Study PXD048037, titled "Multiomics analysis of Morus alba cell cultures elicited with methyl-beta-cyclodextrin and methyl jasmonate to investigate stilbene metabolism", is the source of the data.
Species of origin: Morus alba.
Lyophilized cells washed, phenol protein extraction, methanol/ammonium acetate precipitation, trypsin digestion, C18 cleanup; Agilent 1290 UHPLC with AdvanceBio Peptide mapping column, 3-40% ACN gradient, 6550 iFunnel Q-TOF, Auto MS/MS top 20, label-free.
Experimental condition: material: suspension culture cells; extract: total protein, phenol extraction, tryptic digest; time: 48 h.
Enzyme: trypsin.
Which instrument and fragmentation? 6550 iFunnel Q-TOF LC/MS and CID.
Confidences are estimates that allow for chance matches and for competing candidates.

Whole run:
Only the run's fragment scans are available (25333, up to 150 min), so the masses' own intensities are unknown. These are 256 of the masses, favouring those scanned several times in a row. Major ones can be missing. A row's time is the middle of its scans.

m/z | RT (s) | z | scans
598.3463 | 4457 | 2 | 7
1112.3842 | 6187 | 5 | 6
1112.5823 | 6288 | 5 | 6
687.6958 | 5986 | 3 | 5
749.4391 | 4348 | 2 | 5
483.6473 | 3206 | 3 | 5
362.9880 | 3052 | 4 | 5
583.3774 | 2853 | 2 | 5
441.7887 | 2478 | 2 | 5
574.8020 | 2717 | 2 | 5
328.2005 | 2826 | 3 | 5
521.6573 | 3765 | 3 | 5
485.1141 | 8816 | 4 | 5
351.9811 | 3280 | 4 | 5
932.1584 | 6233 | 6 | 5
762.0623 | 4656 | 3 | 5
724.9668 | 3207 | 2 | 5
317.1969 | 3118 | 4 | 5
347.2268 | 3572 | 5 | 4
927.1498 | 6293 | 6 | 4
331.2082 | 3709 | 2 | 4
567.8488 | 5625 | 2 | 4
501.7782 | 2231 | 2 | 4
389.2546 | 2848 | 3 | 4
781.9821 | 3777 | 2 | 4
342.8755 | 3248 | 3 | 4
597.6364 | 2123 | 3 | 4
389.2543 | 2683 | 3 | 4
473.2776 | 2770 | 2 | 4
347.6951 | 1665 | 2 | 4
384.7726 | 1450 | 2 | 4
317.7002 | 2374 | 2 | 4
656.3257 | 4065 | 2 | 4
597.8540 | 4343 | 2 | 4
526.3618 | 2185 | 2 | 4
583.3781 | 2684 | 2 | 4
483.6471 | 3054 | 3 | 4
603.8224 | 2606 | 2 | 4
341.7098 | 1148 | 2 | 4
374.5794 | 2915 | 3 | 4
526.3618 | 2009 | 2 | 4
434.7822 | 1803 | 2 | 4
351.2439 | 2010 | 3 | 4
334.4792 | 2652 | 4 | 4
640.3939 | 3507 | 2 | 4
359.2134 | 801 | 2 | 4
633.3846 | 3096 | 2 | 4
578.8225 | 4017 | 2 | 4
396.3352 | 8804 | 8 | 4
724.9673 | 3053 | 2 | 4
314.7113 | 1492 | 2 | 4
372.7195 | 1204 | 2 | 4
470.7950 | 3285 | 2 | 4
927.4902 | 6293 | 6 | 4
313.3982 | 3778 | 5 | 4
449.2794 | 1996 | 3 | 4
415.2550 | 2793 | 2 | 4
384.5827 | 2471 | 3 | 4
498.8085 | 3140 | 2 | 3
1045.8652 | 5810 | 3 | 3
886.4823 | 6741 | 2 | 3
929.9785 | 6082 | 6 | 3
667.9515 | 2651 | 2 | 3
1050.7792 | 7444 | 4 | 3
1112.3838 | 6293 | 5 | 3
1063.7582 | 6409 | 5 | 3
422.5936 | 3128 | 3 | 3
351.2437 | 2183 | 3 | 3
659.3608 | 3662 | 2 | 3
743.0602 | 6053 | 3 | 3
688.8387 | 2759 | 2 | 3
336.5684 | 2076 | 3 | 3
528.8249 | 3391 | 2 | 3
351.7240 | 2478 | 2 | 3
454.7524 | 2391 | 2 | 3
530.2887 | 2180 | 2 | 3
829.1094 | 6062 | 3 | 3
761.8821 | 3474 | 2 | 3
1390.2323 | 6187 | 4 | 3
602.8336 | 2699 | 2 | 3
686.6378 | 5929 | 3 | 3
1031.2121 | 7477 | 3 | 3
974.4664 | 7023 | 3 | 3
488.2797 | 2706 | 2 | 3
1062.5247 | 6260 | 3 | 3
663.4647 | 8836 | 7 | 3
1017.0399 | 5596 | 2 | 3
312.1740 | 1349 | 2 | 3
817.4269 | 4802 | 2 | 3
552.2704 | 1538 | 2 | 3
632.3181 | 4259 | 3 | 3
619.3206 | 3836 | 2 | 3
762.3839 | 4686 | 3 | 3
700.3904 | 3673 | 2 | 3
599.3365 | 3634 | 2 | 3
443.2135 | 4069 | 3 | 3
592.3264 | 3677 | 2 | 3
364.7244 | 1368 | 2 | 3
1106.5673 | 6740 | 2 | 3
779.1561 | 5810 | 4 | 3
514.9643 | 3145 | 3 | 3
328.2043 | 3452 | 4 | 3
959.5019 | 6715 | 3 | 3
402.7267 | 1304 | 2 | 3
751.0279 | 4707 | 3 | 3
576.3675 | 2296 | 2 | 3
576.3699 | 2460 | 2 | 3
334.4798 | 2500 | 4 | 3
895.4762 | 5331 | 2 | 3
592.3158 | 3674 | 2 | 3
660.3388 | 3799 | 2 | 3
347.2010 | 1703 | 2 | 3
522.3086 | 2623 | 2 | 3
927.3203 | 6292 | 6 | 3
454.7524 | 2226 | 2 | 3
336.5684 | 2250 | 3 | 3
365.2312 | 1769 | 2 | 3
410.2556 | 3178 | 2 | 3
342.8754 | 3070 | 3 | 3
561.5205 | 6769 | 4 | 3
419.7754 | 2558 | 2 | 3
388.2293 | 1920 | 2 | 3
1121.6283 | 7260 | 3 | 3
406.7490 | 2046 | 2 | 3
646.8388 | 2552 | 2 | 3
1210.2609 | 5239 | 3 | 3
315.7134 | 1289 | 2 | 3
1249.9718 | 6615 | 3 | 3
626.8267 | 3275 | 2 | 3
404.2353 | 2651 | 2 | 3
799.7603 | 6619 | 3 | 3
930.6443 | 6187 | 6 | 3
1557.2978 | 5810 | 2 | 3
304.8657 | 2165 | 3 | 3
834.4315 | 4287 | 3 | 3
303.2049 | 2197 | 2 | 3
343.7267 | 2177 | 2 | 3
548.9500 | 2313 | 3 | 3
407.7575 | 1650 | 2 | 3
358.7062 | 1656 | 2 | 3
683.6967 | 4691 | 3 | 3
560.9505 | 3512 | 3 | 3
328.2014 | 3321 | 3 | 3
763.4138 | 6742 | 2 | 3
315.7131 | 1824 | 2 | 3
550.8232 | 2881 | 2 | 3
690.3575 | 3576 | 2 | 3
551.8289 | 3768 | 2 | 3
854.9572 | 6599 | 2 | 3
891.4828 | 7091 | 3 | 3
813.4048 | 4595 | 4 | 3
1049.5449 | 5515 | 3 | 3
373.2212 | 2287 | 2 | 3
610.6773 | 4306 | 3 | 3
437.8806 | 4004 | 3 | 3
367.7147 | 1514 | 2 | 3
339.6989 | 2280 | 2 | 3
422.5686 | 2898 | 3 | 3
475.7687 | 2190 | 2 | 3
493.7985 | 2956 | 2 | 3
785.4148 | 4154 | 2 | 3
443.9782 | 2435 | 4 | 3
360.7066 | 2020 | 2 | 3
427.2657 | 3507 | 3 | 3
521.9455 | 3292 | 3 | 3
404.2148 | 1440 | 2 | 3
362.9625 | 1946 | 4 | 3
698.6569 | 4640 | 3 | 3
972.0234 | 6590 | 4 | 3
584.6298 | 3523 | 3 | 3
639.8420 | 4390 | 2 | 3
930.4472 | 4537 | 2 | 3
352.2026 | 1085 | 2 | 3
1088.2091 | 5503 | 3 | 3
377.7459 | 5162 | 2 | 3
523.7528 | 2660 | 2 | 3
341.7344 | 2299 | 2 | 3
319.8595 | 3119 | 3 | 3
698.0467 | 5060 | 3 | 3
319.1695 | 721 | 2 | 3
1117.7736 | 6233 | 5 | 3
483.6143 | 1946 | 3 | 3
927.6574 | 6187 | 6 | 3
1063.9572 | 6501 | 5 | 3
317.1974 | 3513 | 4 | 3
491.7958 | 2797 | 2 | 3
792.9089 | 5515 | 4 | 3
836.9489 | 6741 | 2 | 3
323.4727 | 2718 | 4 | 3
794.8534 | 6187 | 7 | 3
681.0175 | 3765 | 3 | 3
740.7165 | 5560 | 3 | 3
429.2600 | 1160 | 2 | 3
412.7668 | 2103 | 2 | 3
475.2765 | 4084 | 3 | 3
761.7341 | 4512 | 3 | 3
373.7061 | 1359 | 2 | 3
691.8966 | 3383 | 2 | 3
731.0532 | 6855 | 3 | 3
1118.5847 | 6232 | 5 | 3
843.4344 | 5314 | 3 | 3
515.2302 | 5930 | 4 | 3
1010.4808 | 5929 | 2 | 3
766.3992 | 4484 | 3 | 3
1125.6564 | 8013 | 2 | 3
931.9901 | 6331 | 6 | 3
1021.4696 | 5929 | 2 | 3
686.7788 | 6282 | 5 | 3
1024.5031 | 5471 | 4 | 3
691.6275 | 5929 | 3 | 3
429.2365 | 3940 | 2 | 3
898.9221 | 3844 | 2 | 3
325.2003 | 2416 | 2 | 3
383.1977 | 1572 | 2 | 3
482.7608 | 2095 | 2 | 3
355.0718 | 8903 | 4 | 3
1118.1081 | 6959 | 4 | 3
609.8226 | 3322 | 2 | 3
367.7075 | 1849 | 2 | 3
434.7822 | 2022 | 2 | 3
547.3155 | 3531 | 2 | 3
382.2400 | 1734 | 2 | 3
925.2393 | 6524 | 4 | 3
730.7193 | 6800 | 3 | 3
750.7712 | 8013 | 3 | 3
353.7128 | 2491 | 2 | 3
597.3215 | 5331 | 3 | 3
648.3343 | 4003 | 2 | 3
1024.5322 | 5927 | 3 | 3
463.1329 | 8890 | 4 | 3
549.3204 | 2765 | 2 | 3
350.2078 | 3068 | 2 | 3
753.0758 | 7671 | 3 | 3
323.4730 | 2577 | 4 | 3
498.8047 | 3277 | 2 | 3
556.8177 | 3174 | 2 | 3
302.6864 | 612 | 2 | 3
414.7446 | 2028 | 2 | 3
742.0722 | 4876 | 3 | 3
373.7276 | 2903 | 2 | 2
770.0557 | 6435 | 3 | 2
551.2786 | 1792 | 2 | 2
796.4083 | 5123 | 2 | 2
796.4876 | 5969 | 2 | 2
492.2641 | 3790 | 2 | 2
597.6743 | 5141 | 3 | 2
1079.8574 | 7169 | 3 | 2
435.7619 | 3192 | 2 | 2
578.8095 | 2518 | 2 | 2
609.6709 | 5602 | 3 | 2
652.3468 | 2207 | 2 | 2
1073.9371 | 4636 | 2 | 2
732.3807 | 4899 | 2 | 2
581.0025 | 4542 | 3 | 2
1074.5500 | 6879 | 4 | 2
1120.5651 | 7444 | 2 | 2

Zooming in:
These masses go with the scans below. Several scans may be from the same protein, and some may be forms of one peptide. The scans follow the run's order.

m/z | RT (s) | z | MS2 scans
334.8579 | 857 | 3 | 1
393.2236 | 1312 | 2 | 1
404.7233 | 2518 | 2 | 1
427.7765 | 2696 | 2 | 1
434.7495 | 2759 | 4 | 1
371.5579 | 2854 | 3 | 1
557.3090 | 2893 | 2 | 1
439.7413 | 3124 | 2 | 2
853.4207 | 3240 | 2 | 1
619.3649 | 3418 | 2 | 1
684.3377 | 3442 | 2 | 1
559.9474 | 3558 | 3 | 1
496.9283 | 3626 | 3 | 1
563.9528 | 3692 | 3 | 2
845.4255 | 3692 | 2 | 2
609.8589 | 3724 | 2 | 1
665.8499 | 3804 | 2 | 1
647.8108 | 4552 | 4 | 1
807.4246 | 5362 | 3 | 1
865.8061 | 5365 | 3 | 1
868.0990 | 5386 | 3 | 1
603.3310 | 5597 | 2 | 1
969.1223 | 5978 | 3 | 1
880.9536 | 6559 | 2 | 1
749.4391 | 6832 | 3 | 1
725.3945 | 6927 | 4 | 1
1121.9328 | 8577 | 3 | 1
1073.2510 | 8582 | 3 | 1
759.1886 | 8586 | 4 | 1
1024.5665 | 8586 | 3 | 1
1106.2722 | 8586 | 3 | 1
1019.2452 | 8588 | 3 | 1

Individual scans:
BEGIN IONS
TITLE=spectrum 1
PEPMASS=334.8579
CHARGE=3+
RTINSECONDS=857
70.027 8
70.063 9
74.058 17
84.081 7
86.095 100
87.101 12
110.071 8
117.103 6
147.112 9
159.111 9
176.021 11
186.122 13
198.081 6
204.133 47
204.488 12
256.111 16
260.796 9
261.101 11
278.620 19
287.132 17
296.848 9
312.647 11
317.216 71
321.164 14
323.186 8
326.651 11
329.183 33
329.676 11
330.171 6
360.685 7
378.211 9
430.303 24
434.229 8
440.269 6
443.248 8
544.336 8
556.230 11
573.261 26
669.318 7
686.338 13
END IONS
Match: TKDNNLLGK (99%)
Source protein: a variant or close relative of Heat shock 70 kDa protein 4 (L484_026318, W9R8D4, Morus notabilis)
Matched peaks: 74.06 is y1^2; 84.08 is immonium K-NH3; 86.10 is immonium L/I; 147.11 is y1; 159.11 is y3^2; 186.12 is y2-H2O; 204.13 is y2; 278.62 is b5-NH3^2; 287.13 is b5^2; 317.22 is y3; 329.18 is precursor-NH3^3; 430.30 is y4; 544.34 is y5; 556.23 is b5-NH3; 573.26 is b5; 669.32 is b6-NH3; 686.34 is b6

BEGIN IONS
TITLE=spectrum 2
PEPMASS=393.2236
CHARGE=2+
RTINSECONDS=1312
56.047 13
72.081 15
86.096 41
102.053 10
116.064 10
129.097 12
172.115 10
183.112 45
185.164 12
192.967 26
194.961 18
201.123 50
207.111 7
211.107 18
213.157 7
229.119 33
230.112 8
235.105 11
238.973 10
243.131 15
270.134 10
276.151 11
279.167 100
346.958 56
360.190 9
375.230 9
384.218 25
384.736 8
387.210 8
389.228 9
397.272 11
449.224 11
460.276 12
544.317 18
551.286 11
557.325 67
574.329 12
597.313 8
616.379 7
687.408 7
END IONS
Match: unassigned

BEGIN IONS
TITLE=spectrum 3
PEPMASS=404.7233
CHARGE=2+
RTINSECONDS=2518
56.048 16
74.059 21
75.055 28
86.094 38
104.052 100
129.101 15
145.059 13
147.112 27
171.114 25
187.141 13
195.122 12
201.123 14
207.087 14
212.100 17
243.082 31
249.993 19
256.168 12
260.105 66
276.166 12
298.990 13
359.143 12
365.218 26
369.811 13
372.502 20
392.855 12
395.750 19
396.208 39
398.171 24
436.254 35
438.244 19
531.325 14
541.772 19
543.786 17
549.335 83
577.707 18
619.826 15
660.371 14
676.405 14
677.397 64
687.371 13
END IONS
Match: MQIAAFK (99%)
Source protein: 26S proteasome non-ATPase regulatory subunit 13 (L484_022796, W9S568, Morus notabilis)
Matched peaks: 86.09 is immonium L/I; 104.05 is immonium M; 129.10 is y1-H2O; 147.11 is y1; 243.08 is b2-NH3; 260.11 is b2; 365.22 is y3; 396.21 is precursor-NH3^2; 436.25 is y4; 549.34 is y5; 660.37 is y6-NH3; 677.40 is y6

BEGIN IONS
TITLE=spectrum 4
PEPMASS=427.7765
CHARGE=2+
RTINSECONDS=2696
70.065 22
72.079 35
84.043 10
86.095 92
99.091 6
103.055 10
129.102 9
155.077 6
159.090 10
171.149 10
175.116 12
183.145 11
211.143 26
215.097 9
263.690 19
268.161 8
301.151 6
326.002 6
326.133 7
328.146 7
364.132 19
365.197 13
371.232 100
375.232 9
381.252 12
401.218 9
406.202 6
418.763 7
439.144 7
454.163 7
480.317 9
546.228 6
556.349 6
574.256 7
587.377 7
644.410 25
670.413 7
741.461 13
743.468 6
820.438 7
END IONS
Match: IPGLVVTR (99%)
Source protein: Protein RETICULATA-RELATED 4 (L484_015316, W9RR31, Morus notabilis)
Matched peaks: 70.07 is immonium P; 72.08 is immonium V; 86.10 is immonium L/I; 175.12 is y1; 183.15 is a2; 211.14 is b2; 268.16 is b3; 371.23 is y7^2; 375.23 is y3; 381.25 is b4; 418.76 is precursor-H2O^2; 480.32 is b5; 587.38 is y5; 644.41 is y6; 741.46 is y7

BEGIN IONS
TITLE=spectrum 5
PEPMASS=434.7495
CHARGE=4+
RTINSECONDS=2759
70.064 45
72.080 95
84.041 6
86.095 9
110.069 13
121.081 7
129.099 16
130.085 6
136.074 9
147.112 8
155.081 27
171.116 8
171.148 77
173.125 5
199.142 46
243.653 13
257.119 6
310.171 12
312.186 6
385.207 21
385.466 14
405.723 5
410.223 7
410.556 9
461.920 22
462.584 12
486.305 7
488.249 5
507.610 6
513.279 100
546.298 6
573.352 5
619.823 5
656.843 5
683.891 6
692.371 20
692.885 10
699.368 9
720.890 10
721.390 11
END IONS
Match: VVPGPGDKPMIVVHYK (90%)
Source protein: a variant or close relative of Heat shock 70 kDa protein 4 (L484_026318, W9R8D4, Morus notabilis)
Matched peaks: 70.06 is immonium P; 72.08 is immonium V; 86.10 is immonium L/I; 110.07 is immonium H; 130.09 is y1-NH3; 136.07 is immonium Y; 147.11 is y1; 155.08 is internal PG; 171.15 is a2; 199.14 is b2; 310.17 is y2; 385.21 is y14^4; 410.56 is y10^3; 461.92 is y12^3; 513.28 is y14^3; 546.30 is y4; 692.37 is y12^2; 720.89 is y13^2; 721.39 is y13^2 isotope

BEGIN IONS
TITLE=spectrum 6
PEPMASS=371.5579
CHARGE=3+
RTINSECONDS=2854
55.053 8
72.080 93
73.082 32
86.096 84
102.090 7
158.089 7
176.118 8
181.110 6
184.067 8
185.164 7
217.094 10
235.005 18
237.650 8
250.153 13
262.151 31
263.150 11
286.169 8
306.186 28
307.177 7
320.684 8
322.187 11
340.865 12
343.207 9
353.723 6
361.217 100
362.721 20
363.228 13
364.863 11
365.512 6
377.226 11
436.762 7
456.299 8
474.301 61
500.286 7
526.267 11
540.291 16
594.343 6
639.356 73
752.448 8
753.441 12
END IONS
Match: LAHFAVIVSR (99%)
Source protein: 26S proteasome non-ATPase regulatory subunit 13 (L484_022796, W9S568, Morus notabilis)
Matched peaks: 72.08 is immonium V; 86.10 is immonium L/I; 181.11 is y3^2; 262.15 is y2; 322.19 is b3; 343.21 is y3-H2O; 361.22 is y3; 456.30 is y4-H2O; 474.30 is y4; 500.29 is y9^2; 540.29 is b5; 639.36 is b6; 752.45 is b7

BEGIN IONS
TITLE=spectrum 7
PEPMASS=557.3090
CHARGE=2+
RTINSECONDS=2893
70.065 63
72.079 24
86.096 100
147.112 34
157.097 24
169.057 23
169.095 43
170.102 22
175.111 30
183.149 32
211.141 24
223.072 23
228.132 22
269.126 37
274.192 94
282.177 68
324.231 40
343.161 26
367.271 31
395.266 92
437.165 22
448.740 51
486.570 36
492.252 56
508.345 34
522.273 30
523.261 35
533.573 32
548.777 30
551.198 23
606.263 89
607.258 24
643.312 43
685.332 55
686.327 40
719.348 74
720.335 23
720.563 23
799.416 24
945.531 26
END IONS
Match: APLIIGC[Carbamidomethyl]DVR (85%); else APLILGC[Carbamidomethyl]DVR (10%)
I/L variants: identical fragment masses.
Source protein: Alpha-galactosidase (L484_011230, W9SAU4, Morus notabilis)
Matched peaks, taking the likeliest candidate: 70.07 is immonium P; 72.08 is immonium V; 86.10 is immonium L/I; 169.10 is b2; 183.15 is internal PL-CO; 211.14 is internal PL; 274.19 is y2; 282.18 is b3; 367.27 is a4; 395.27 is b4; 508.35 is b5; 606.26 is y5; 719.35 is y6; 945.53 is y8

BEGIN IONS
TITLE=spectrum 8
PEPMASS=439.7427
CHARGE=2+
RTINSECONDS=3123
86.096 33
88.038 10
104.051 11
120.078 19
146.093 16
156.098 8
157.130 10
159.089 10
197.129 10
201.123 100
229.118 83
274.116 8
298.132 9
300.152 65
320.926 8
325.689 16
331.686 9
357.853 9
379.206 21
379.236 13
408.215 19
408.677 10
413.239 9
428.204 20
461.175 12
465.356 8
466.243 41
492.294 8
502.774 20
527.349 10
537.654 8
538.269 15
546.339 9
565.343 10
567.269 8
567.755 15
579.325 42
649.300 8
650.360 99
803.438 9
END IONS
Match: DLALSGFR (95%)
Source protein: NEDD8-activating enzyme E1 catalytic subunit (L484_007346, W9QV23, Morus notabilis)
Matched peaks: 86.10 is immonium L/I; 88.04 is a1; 120.08 is immonium F; 201.12 is a2; 229.12 is b2; 300.15 is b3; 325.69 is y6^2; 379.21 is y3; 413.24 is b4; 466.24 is y4; 579.33 is y5; 650.36 is y6

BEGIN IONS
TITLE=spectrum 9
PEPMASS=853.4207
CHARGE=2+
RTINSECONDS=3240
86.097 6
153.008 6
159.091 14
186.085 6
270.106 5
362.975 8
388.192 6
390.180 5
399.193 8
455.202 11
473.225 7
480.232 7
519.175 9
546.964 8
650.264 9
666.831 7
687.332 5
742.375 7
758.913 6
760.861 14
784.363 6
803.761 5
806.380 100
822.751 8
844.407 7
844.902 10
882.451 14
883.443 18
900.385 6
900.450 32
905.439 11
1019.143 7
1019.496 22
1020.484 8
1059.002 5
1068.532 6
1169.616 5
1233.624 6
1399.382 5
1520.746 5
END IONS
Match: GQTWTLNVPAGTSM[Oxidation]AR (90%)
Source protein: Osmotin (V5XVK5, Morus alba)
Matched peaks: 86.10 is immonium L/I; 159.09 is immonium W; 186.09 is b2; 270.11 is b3-NH3; 455.20 is b4-H2O; 480.23 is y4; 784.36 is b7-NH3; 806.38 is y8; 844.41 is precursor-H2O^2; 844.90 is precursor-NH3^2; 882.45 is b8-H2O; 883.44 is b8-NH3; 900.45 is b8; 905.44 is y9; 1019.50 is y10; 1068.53 is b10; 1169.62 is y12-CH4SO; 1233.62 is y12; 1520.75 is y14

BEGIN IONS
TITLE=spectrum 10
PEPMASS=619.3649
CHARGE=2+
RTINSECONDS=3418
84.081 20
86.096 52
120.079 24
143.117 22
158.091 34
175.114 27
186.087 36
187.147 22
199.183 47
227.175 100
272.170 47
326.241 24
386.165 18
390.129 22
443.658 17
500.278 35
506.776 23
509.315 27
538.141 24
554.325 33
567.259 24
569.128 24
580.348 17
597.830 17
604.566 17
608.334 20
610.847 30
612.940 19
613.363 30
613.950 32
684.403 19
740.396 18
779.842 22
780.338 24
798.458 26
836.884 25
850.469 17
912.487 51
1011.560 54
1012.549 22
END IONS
Match: LLVNNAIEVPR (99%)
Source protein: Beta-D-xylosidase 1 (L484_007739, W9R6G8, Morus notabilis)
Matched peaks: 86.10 is immonium L/I; 158.09 is y1-NH3; 186.09 is internal NA; 199.18 is a2; 227.18 is b2; 272.17 is y2; 326.24 is b3; 500.28 is y4; 554.33 is b5; 608.33 is b6-NH3; 610.85 is precursor-NH3^2; 613.36 is y5; 684.40 is y6; 798.46 is y7; 850.47 is b8-NH3; 912.49 is y8; 1011.56 is y9

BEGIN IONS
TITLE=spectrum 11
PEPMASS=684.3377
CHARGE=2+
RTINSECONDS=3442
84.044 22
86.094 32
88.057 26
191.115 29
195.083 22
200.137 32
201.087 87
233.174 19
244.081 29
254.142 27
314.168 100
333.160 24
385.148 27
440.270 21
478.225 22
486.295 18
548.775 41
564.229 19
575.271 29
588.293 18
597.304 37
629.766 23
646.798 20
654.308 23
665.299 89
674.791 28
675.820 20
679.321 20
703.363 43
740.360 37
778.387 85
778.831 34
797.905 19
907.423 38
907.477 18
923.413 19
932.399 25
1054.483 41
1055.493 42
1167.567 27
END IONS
Match: AEIFELSNGTMR (90%)
Source protein: Aldose 1-epimerase (L484_025155, W9RAX4, Morus notabilis)
Matched peaks: 84.04 is immonium E-H2O; 86.09 is immonium L/I; 201.09 is b2; 314.17 is b3; 333.16 is y6^2; 665.30 is y6; 675.82 is precursor-NH3^2; 703.36 is b6; 778.39 is y7; 907.42 is y8; 1054.48 is y9; 1055.49 is y9 isotope; 1167.57 is y10

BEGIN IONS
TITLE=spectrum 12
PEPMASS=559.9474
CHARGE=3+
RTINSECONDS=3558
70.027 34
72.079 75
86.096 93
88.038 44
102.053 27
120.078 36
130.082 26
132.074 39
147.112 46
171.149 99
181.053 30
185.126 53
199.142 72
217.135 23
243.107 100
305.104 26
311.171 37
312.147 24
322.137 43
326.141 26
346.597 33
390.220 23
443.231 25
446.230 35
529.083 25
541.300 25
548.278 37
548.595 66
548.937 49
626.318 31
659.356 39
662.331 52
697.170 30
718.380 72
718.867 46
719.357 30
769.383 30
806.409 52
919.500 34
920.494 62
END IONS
Match: NQLAEVDEFEDKLK (90%)
Source protein: a variant or close relative of Heat shock 70 kDa protein 4 (L484_026318, W9R8D4, Morus notabilis)
Matched peaks: 72.08 is immonium V; 86.10 is immonium L/I; 88.04 is immonium D; 120.08 is immonium F; 147.11 is y1; 243.11 is b2; 390.22 is y6^2; 446.23 is y7-NH3^2; 626.32 is y10^2; 718.38 is y12^2

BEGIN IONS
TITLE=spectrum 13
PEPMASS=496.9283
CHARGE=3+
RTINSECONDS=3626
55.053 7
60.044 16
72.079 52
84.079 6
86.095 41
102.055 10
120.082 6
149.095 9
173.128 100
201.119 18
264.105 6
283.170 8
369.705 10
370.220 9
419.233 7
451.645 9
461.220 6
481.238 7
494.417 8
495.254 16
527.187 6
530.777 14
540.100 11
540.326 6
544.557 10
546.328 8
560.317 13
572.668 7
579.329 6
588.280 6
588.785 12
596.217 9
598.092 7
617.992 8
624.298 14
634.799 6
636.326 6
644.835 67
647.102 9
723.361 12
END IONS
Match: SLIDHSIVESFGGK (90%)
Source protein: Beta-fructofuranosidase, insoluble isoenzyme CWINV1 (L484_005113, W9RTJ5, Morus notabilis)
Matched peaks: 60.04 is a1; 72.08 is immonium V; 86.10 is immonium L/I; 102.06 is immonium E; 120.08 is immonium F; 173.13 is a2; 495.25 is y5; 530.78 is y10^2; 588.28 is y11^2; 624.30 is y6; 636.33 is y12-NH3^2; 644.84 is y12^2; 723.36 is y7

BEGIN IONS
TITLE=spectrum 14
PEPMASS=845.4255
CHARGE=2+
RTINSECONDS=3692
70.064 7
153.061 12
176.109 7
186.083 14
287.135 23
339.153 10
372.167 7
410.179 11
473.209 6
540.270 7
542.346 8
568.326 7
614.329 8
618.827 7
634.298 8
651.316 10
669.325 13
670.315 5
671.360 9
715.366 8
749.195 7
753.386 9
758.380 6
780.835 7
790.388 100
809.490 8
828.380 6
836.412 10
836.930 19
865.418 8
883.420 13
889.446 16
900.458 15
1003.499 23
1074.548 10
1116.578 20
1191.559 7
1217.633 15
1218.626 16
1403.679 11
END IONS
Compared with scan 9, this peptide measures about 15.99 Da lighter. Shared peaks include that scan's b8. Shifted by that mass: that scan's y8 to 790.39, y9 to 889.45, y10 to 1003.50, y12 to 1217.63.
Match: GQTWTLNVPAGTSMAR (90%)
Source protein: Osmotin (V5XVK5, Morus alba)
Matched peaks: 70.06 is immonium P; 287.14 is b3; 473.21 is b4; 670.32 is b6-NH3; 790.39 is y8; 836.41 is precursor-H2O^2; 883.42 is b8-NH3; 889.45 is y9; 900.46 is b8; 1003.50 is y10; 1116.58 is y11; 1217.63 is y12; 1218.63 is y12 isotope

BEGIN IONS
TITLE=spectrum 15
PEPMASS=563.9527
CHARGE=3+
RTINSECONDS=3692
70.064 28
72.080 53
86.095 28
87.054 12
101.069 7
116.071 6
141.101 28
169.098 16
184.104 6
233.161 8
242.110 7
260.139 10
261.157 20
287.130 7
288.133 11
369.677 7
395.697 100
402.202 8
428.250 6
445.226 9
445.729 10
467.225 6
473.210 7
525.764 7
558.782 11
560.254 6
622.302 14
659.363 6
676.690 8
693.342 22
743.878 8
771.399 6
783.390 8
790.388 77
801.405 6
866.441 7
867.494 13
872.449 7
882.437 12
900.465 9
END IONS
Same neutral mass as scan 14, in a different charge state and at about the same time. Shared peaks include that scan's b3, b4, b8 and y8.
Match: GQTWTLNVPAGTSMAR (90%)
Source protein: Osmotin (V5XVK5, Morus alba)
Matched peaks: 70.06 is immonium P; 72.08 is immonium V; 86.10 is immonium L/I; 141.10 is internal PA-CO; 169.10 is internal PA; 260.14 is internal TW-CO; 287.13 is b3; 288.13 is internal TW; 395.70 is y8^2; 428.25 is internal TLNV; 445.23 is y9^2; 445.73 is y9^2 isotope; 473.21 is b4; 622.30 is y6; 693.34 is y7; 743.88 is y14-H2O^2; 783.39 is b7-H2O; 790.39 is y8; 801.41 is b7; 882.44 is b8-H2O; 900.47 is b8

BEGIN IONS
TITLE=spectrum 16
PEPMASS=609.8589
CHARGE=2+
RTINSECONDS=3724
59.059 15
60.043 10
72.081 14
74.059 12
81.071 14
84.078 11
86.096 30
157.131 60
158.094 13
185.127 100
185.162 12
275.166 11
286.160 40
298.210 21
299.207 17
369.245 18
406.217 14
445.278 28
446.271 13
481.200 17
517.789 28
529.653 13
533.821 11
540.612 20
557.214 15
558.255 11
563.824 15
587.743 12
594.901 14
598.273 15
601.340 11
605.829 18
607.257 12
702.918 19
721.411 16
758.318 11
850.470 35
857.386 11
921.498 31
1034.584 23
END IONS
Match: ALLAEYIAVQK (99%)
Source protein: Acyl-coenzyme A oxidase (L484_002157, W9RG01, Morus notabilis)
Matched peaks: 72.08 is immonium V; 86.10 is immonium L/I; 157.13 is a2; 185.13 is b2; 275.17 is y2; 298.21 is b3; 369.25 is b4; 445.28 is y4; 517.79 is y9^2; 601.34 is precursor-NH3^2; 721.41 is y6; 850.47 is y7; 921.50 is y8; 1034.58 is y9

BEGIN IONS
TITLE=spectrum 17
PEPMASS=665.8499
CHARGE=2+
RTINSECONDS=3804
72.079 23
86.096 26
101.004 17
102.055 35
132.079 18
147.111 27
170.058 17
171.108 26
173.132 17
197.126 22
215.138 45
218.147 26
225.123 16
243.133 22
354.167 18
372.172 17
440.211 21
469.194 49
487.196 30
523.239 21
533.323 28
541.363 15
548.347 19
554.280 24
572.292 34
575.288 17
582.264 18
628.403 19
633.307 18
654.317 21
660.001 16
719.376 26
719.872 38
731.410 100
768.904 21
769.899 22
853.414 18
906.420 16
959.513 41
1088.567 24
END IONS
Match: ELEDICSPIIAK (99%)
Source protein: a variant or close relative of Heat shock 70 kDa protein 4 (L484_026318, W9R8D4, Morus notabilis)
Matched peaks: 86.10 is immonium L/I; 102.06 is a1; 147.11 is y1; 215.14 is a2; 218.15 is y2; 225.12 is b2-H2O; 243.13 is b2; 354.17 is b3-H2O; 372.17 is b3; 469.19 is b4-H2O; 487.20 is b4; 541.36 is y5; 582.26 is b5-H2O; 628.40 is y6; 731.41 is y7; 959.51 is y9; 1088.57 is y10

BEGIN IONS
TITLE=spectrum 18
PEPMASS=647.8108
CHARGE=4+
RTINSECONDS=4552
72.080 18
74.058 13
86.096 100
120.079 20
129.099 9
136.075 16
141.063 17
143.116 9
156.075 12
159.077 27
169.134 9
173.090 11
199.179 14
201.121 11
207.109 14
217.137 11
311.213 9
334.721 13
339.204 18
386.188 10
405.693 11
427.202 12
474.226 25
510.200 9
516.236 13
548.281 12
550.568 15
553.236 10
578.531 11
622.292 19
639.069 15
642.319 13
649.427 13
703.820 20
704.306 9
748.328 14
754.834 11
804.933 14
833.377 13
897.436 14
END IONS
Match: GEGPAIGIDLGTTYSC[Carbamidomethyl]VGVWQHDR (90%)
Source protein: Heat shock 70 kDa protein 4 (L484_026318, W9R8D4, Morus notabilis)
Matched peaks: 72.08 is immonium V; 86.10 is immonium L/I; 136.08 is immonium Y; 159.08 is a2; 339.20 is internal GPAI; 386.19 is y9^3; 427.20 is y3; 622.29 is y10^2; 703.82 is y11^2; 833.38 is y14^2; 897.44 is y7

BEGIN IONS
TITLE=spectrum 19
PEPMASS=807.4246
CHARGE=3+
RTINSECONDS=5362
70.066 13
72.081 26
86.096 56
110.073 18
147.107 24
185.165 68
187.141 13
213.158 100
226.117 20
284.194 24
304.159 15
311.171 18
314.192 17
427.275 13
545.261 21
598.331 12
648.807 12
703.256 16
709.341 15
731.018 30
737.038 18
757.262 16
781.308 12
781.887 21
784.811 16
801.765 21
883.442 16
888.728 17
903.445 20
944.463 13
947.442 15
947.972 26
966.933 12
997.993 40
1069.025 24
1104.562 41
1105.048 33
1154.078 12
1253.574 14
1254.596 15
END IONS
Match: LVAAATAQLNTLPFYHSFWNR (90%)
Source protein: Putative aminotransferase y4uB (L484_009329, W9RF04, Morus notabilis)
Matched peaks: 70.07 is immonium P; 72.08 is immonium V; 86.10 is immonium L/I; 185.17 is a2; 213.16 is b2; 284.19 is b3; 709.34 is y5; 997.99 is y16^2; 1069.03 is y18^2; 1154.08 is y20^2; 1253.57 is y9

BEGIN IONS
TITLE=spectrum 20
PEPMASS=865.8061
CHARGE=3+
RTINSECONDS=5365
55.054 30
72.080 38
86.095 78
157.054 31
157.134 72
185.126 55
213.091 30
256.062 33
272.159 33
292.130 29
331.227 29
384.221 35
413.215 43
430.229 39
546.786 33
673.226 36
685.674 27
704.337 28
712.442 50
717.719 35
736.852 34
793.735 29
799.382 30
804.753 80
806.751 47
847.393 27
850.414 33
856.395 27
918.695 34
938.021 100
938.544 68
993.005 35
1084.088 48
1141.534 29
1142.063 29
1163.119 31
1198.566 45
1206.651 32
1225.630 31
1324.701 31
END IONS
Match: ALSSAYQPIGAVLVSPEISEVIHSK (90%)
Source protein: Putative aminotransferase y4uB (L484_009329, W9RF04, Morus notabilis)
Matched peaks: 72.08 is immonium V; 86.10 is immonium L/I; 157.13 is a2; 185.13 is b2; 272.16 is b3; 430.23 is b5; 938.02 is y18^2; 1225.63 is y11; 1324.70 is y12

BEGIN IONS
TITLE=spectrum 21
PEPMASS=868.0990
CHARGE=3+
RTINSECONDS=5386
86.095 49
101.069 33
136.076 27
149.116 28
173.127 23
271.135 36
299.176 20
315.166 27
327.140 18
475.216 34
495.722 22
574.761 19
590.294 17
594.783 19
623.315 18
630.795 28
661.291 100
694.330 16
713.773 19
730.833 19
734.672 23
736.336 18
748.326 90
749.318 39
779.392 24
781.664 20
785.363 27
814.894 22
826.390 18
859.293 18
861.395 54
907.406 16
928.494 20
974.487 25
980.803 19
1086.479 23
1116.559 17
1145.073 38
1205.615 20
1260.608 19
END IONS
Match: unknown

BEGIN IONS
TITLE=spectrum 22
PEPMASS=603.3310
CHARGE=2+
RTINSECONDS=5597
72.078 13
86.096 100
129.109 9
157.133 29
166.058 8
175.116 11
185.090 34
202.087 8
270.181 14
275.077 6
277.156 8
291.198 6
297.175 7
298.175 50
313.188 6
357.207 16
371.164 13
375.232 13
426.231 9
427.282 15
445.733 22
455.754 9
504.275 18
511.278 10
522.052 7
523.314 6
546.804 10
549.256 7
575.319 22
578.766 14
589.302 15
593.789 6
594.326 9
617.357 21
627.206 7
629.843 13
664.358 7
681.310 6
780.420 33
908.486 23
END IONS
Match: [Acetyl]-AALQYLESLR (99%)
Source protein: 26S proteasome non-ATPase regulatory subunit 13 (L484_022796, W9S568, Morus notabilis)
Matched peaks: 86.10 is immonium L/I; 175.12 is y1; 185.09 is b2; 270.18 is a3; 298.18 is b3; 375.23 is y3; 426.23 is b4; 445.73 is y7-H2O^2; 504.28 is y4; 511.28 is y8^2; 546.80 is y9^2; 589.30 is b5; 594.33 is precursor-H2O^2; 617.36 is y5; 780.42 is y6; 908.49 is y7

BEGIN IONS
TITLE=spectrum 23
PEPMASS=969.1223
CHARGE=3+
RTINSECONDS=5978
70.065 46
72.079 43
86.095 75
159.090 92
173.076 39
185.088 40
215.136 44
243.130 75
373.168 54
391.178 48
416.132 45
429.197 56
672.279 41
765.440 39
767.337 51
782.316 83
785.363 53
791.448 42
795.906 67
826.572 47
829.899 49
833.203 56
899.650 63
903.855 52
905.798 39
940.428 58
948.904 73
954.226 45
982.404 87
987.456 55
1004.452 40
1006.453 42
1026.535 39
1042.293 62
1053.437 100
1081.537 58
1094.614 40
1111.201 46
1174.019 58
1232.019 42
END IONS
Match: IEDAIDGAIQWLDGNQLAEADEFEDK (90%)
Source protein: a variant or close relative of Heat shock 70 kDa protein 4 (L484_026318, W9R8D4, Morus notabilis)
Matched peaks: 86.10 is immonium L/I; 159.09 is immonium W; 215.14 is a2; 243.13 is b2; 373.17 is y3-H2O; 391.18 is y3; 429.20 is b4; 782.32 is y6; 785.36 is b8; 940.43 is y16^2; 982.40 is y8; 1004.45 is y17^2; 1053.44 is y9; 1174.02 is y21-NH3^2

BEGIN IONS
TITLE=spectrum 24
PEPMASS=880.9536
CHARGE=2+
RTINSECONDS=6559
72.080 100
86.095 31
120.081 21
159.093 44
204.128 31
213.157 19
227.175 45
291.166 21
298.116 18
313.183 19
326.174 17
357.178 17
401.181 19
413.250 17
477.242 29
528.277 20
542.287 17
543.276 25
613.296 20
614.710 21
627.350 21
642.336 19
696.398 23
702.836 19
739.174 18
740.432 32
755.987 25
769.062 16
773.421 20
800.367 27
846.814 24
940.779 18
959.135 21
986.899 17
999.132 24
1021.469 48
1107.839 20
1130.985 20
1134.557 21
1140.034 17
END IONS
Match: ILWDVIMDAVQWSGK (99%)
Source protein: Basic leucine zipper and W2 domain-containing protein 2 (L484_015141, W9S725, Morus notabilis)
Matched peaks: 72.08 is immonium V; 86.10 is immonium L/I; 159.09 is immonium W; 213.16 is internal VI; 227.18 is b2; 291.17 is y3; 401.18 is internal WDV; 413.25 is b3; 477.24 is y4; 528.28 is b4; 627.35 is b5; 740.43 is b6; 1021.47 is y9; 1134.56 is y10

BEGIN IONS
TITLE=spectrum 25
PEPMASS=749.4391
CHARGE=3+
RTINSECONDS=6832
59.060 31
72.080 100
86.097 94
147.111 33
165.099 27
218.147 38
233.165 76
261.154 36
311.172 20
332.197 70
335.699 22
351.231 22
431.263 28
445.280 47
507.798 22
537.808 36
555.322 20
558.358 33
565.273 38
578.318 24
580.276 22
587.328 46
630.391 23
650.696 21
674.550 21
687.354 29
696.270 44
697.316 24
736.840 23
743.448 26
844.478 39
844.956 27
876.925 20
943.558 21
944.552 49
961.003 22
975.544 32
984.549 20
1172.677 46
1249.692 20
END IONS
Match: LFAVGTVSSLVGTAVTNALINAK (90%)
Source protein: Protein RETICULATA-RELATED 4 (L484_015316, W9RR31, Morus notabilis)
Matched peaks: 72.08 is immonium V; 86.10 is immonium L/I; 147.11 is y1; 218.15 is y2; 233.17 is a2; 332.20 is b3; 431.26 is b4; 445.28 is y4; 507.80 is y10^2; 558.36 is y5; 578.32 is y12-NH3^2; 743.45 is y7; 844.48 is y8; 943.56 is y9; 975.54 is b10; 984.55 is y21-H2O^2; 1172.68 is y12

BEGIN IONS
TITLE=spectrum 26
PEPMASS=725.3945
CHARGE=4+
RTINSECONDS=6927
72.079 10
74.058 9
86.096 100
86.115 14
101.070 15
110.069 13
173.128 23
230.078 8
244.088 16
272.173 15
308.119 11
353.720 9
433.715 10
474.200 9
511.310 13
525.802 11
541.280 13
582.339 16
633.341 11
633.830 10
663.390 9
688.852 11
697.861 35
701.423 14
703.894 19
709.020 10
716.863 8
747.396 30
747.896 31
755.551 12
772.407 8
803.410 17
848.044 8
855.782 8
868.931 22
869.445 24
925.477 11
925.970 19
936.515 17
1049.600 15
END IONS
Match: SLSVHLIEGIIDQVEGTVHVSWVQPR (90%)
Source protein: 26S proteasome non-ATPase regulatory subunit 13 (L484_022796, W9S568, Morus notabilis)
Matched peaks: 72.08 is immonium V; 86.10 is immonium L/I; 101.07 is immonium Q; 110.07 is immonium H; 173.13 is a2; 272.17 is y2; 541.28 is y14^3; 633.34 is y11^2; 688.85 is y12-H2O^2; 697.86 is y12^2; 747.40 is y13^2; 747.90 is y13^2 isotope; 772.41 is y6; 868.93 is y15^2; 925.48 is y16^2; 936.52 is b9; 1049.60 is b10

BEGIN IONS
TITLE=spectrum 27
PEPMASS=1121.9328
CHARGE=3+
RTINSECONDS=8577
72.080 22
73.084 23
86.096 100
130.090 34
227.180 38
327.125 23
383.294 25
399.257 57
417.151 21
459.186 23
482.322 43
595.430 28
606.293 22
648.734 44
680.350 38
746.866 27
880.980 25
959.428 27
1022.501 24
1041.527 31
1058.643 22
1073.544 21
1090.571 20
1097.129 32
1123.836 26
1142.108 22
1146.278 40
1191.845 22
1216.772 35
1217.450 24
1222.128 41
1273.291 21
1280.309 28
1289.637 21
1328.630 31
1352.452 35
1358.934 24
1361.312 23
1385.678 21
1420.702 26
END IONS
Match: ILLLAALSEGTTVLDNLLDSEDIHYMLGALK and a sodium ion in place of a proton (+21.982 Da), position not fixed by the fragments (25%)
Source protein: 3-phosphoshikimate 1-carboxyvinyltransferase (L484_025581, W9RXC5, Morus notabilis), if the peptide is right
Matched peaks: 72.08 is immonium V; 86.10 is immonium L/I; 1041.53 is y18^2; 1289.64 is y11; 1328.63 is y24^2; 1420.70 is y26^2

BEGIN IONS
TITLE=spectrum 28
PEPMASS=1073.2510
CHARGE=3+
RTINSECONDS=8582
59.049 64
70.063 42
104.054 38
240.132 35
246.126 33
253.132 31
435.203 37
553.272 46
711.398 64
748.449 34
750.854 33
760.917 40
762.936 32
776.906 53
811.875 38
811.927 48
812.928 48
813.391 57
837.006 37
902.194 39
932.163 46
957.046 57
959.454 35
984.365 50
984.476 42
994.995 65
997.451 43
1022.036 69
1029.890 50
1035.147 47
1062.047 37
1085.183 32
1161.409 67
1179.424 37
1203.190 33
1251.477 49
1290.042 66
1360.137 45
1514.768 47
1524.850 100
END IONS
Match: LSGSVSSQYLTALLMAAPLALGDIEIEIVDK (60%)
Source protein: 3-phosphoshikimate 1-carboxyvinyltransferase (L484_025581, W9RXC5, Morus notabilis), if the peptide is right
Matched peaks: 70.06 is immonium P; 104.05 is immonium M; 240.13 is b3-H2O; 762.94 is y14^2; 1524.85 is y14

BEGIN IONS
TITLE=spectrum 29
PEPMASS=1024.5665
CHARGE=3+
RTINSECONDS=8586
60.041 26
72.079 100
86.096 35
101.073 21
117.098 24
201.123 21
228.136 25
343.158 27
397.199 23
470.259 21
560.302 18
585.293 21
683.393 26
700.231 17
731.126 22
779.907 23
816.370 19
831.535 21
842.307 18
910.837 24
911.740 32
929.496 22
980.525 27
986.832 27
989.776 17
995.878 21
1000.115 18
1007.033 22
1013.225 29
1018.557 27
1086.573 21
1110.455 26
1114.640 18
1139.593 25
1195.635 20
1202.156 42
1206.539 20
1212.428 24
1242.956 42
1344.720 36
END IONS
Match: not identified

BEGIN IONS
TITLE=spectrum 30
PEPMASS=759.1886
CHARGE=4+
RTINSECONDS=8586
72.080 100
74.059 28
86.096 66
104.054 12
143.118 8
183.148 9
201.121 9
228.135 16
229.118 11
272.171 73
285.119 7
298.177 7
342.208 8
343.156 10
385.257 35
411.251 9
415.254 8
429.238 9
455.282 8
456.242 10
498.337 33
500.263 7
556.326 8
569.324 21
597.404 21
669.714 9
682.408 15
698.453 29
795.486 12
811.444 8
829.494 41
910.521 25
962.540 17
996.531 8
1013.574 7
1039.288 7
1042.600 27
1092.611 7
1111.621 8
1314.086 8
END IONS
Match: VQDLLLLDVTPLSLGIETAGGVMTVLIPR (50%); else VQDLLLLDVTPLSLGLETAGGVMTVLIPR (50%)
I/L variants: identical fragment masses.
Source protein: Heat shock 70 kDa protein 4 (L484_026318, W9R8D4, Morus notabilis)
Matched peaks, taking the likeliest candidate: 72.08 is immonium V; 74.06 is immonium T; 86.10 is immonium L/I; 104.05 is immonium M; 201.12 is internal VT; 228.14 is b2; 229.12 is internal DL; 272.17 is y2; 343.16 is b3; 385.26 is y3; 415.25 is y7^2; 455.28 is internal DLLL; 456.24 is b4; 498.34 is y4; 569.32 is b5; 597.40 is y5; 682.41 is b6; 698.45 is y6; 795.49 is b7; 829.49 is y7; 910.52 is b8; 962.54 is y19^2; 1042.60 is y10; 1092.61 is b10-H2O; 1111.62 is y22-NH3^2

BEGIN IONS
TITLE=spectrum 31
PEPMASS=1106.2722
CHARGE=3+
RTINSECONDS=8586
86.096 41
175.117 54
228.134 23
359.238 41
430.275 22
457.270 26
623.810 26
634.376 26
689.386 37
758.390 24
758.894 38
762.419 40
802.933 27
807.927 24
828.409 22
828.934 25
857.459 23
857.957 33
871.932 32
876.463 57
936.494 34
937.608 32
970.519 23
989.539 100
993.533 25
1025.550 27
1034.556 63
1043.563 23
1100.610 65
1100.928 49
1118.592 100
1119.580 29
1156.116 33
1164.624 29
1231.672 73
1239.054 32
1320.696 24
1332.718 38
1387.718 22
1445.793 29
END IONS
Match: IPEVHIPEDPFLQVVSALTIEINQGFAALR (99%)
Source protein: Reticulon-like protein (L484_022471, W9REA6, Morus notabilis)
Matched peaks: 86.10 is immonium L/I; 175.12 is y1; 228.13 is internal QV; 359.24 is y3; 430.28 is y4; 689.39 is b6; 758.39 is b13^2; 758.89 is b13^2 isotope; 762.42 is y7; 807.93 is b14^2; 857.46 is b15^2; 857.96 is b15^2 isotope; 876.46 is y8; 936.49 is b17^2; 989.54 is y9; 1034.56 is b19-H2O^2; 1043.56 is b19^2; 1118.59 is y10; 1156.12 is b21-NH3^2; 1164.62 is b21^2; 1231.67 is y11; 1332.72 is y12; 1387.72 is b12; 1445.79 is y13

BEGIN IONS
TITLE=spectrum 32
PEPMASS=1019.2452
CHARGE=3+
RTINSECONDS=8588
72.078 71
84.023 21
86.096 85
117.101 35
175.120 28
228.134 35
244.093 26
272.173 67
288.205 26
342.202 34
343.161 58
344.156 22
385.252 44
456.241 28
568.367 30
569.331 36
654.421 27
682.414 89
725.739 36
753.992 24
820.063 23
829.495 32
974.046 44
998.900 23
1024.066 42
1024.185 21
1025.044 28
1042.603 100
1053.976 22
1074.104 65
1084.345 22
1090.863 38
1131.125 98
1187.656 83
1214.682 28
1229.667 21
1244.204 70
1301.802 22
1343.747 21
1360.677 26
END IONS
Match: VQDLLLLDVTPLSLGIETAGGVMTVLIPR and a sodium ion in place of a proton (+21.982 Da), position not fixed by the fragments (45%); else VQDLLLLDVTPLSLGLETAGGVMTVLIPR, carrying a sodium ion in place of a proton (+21.982 Da) at an undetermined site (45%)
I/L variants: identical fragment masses.
Source protein: Heat shock 70 kDa protein 4 (L484_026318, W9R8D4, Morus notabilis)
Matched peaks, taking the likeliest candidate: 72.08 is immonium V; 86.10 is immonium L/I; 175.12 is y1; 228.13 is b2; 244.09 is internal QD; 272.17 is y2; 342.20 is internal DLL; 343.16 is b3; 385.25 is y3; 456.24 is b4; 569.33 is b5; 654.42 is a6; 682.41 is b6; 829.50 is y7; 1042.60 is y10; 1131.13 is y22^2; 1187.66 is y23^2; 1214.68 is y12; 1229.67 is b11; 1244.20 is y24^2; 1343.75 is y13

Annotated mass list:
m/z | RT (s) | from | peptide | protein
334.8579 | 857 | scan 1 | TKDNNLLGK | a variant or close relative of Heat shock 70 kDa protein 4 (W9R8D4)
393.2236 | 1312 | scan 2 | unlabelled | -
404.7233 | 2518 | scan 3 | MQIAAFK | 26S proteasome non-ATPase regulatory subunit 13 (W9S568)
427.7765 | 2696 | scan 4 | IPGLVVTR | Protein RETICULATA-RELATED 4 (W9RR31)
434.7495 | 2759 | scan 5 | VVPGPGDKPMIVVHYK | a variant or close relative of Heat shock 70 kDa protein 4 (W9R8D4)
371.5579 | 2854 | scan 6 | LAHFAVIVSR | 26S proteasome non-ATPase regulatory subunit 13 (W9S568)
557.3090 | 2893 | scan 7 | APLIIGC[Carbamidomethyl]DVR | Alpha-galactosidase (W9SAU4)
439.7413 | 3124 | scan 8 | DLALSGFR | NEDD8-activating enzyme E1 catalytic subunit (W9QV23)
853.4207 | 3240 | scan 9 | GQTWTLNVPAGTSM[Oxidation]AR | Osmotin (V5XVK5)
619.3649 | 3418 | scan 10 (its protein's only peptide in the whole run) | LLVNNAIEVPR | Beta-D-xylosidase 1 (W9R6G8) (rests on one peptide)
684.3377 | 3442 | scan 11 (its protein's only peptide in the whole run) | AEIFELSNGTMR | Aldose 1-epimerase (W9RAX4) (rests on one peptide)
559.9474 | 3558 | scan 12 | NQLAEVDEFEDKLK | a variant or close relative of Heat shock 70 kDa protein 4 (W9R8D4)
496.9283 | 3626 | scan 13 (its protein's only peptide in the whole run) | SLIDHSIVESFGGK | Beta-fructofuranosidase, insoluble isoenzyme CWINV1 (W9RTJ5) (rests on one peptide)
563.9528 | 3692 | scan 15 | GQTWTLNVPAGTSMAR | Osmotin (V5XVK5)
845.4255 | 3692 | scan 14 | GQTWTLNVPAGTSMAR | Osmotin (V5XVK5)
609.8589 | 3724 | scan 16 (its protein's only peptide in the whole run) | ALLAEYIAVQK | Acyl-coenzyme A oxidase (W9RG01) (rests on one peptide)
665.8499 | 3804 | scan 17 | ELEDICSPIIAK | a variant or close relative of Heat shock 70 kDa protein 4 (W9R8D4)
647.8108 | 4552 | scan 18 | GEGPAIGIDLGTTYSC[Carbamidomethyl]VGVWQHDR | Heat shock 70 kDa protein 4 (W9R8D4)
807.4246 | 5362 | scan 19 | LVAAATAQLNTLPFYHSFWNR | Putative aminotransferase y4uB (W9RF04)
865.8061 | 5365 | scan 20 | ALSSAYQPIGAVLVSPEISEVIHSK | Putative aminotransferase y4uB (W9RF04)
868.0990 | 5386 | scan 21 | unlabelled | -
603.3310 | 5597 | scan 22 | [Acetyl]-AALQYLESLR | 26S proteasome non-ATPase regulatory subunit 13 (W9S568)
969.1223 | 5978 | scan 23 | IEDAIDGAIQWLDGNQLAEADEFEDK | a variant or close relative of Heat shock 70 kDa protein 4 (W9R8D4)
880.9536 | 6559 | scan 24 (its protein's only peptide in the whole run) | ILWDVIMDAVQWSGK | Basic leucine zipper and W2 domain-containing protein 2 (W9S725) (rests on one peptide)
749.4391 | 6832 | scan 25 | LFAVGTVSSLVGTAVTNALINAK | Protein RETICULATA-RELATED 4 (W9RR31)
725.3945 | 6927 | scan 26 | SLSVHLIEGIIDQVEGTVHVSWVQPR | 26S proteasome non-ATPase regulatory subunit 13 (W9S568)
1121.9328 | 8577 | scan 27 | ILLLAALSEGTTVLDNLLDSEDIHYMLGALK with a sodium ion in place of a proton (+21.982 Da); the site is not settled (only a guess) | 3-phosphoshikimate 1-carboxyvinyltransferase (W9RXC5), if the peptide is right
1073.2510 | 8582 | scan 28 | LSGSVSSQYLTALLMAAPLALGDIEIEIVDK (uncertain) | 3-phosphoshikimate 1-carboxyvinyltransferase (W9RXC5), if the peptide is right
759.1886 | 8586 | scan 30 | VQDLLLLDVTPLSLGIETAGGVMTVLIPR (I or L uncertain) | Heat shock 70 kDa protein 4 (W9R8D4)
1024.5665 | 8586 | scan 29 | unlabelled | -
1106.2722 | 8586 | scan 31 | IPEVHIPEDPFLQVVSALTIEINQGFAALR | Reticulon-like protein (W9REA6)
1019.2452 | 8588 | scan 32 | VQDLLLLDVTPLSLGIETAGGVMTVLIPR + a sodium ion in place of a proton (+21.982 Da) (site open) (I or L uncertain) | Heat shock 70 kDa protein 4 (W9R8D4)

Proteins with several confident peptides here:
- Scans 1, 5, 12, 17, 18, 23, 30 and 32: 7 peptides of Heat shock 70 kDa protein 4 (L484_026318, W9R8D4, Morus notabilis) or of its close relatives.
- Scans 3, 6, 22 and 26: 4 peptides of 26S proteasome non-ATPase regulatory subunit 13 (L484_022796, W9S568, Morus notabilis). These scans cover residues 2-11, 76-85, 121-127 and 324-349 of its 387 residues.
- Scans 4 and 25: 2 peptides of Protein RETICULATA-RELATED 4 (L484_015316, W9RR31, Morus notabilis). These scans cover residues 138-145 and 280-302 of its 392 residues.
- Scans 19 and 20: 2 peptides of Putative aminotransferase y4uB (L484_009329, W9RF04, Morus notabilis). These scans cover residues 124-144 and 295-319 of its 466 residues.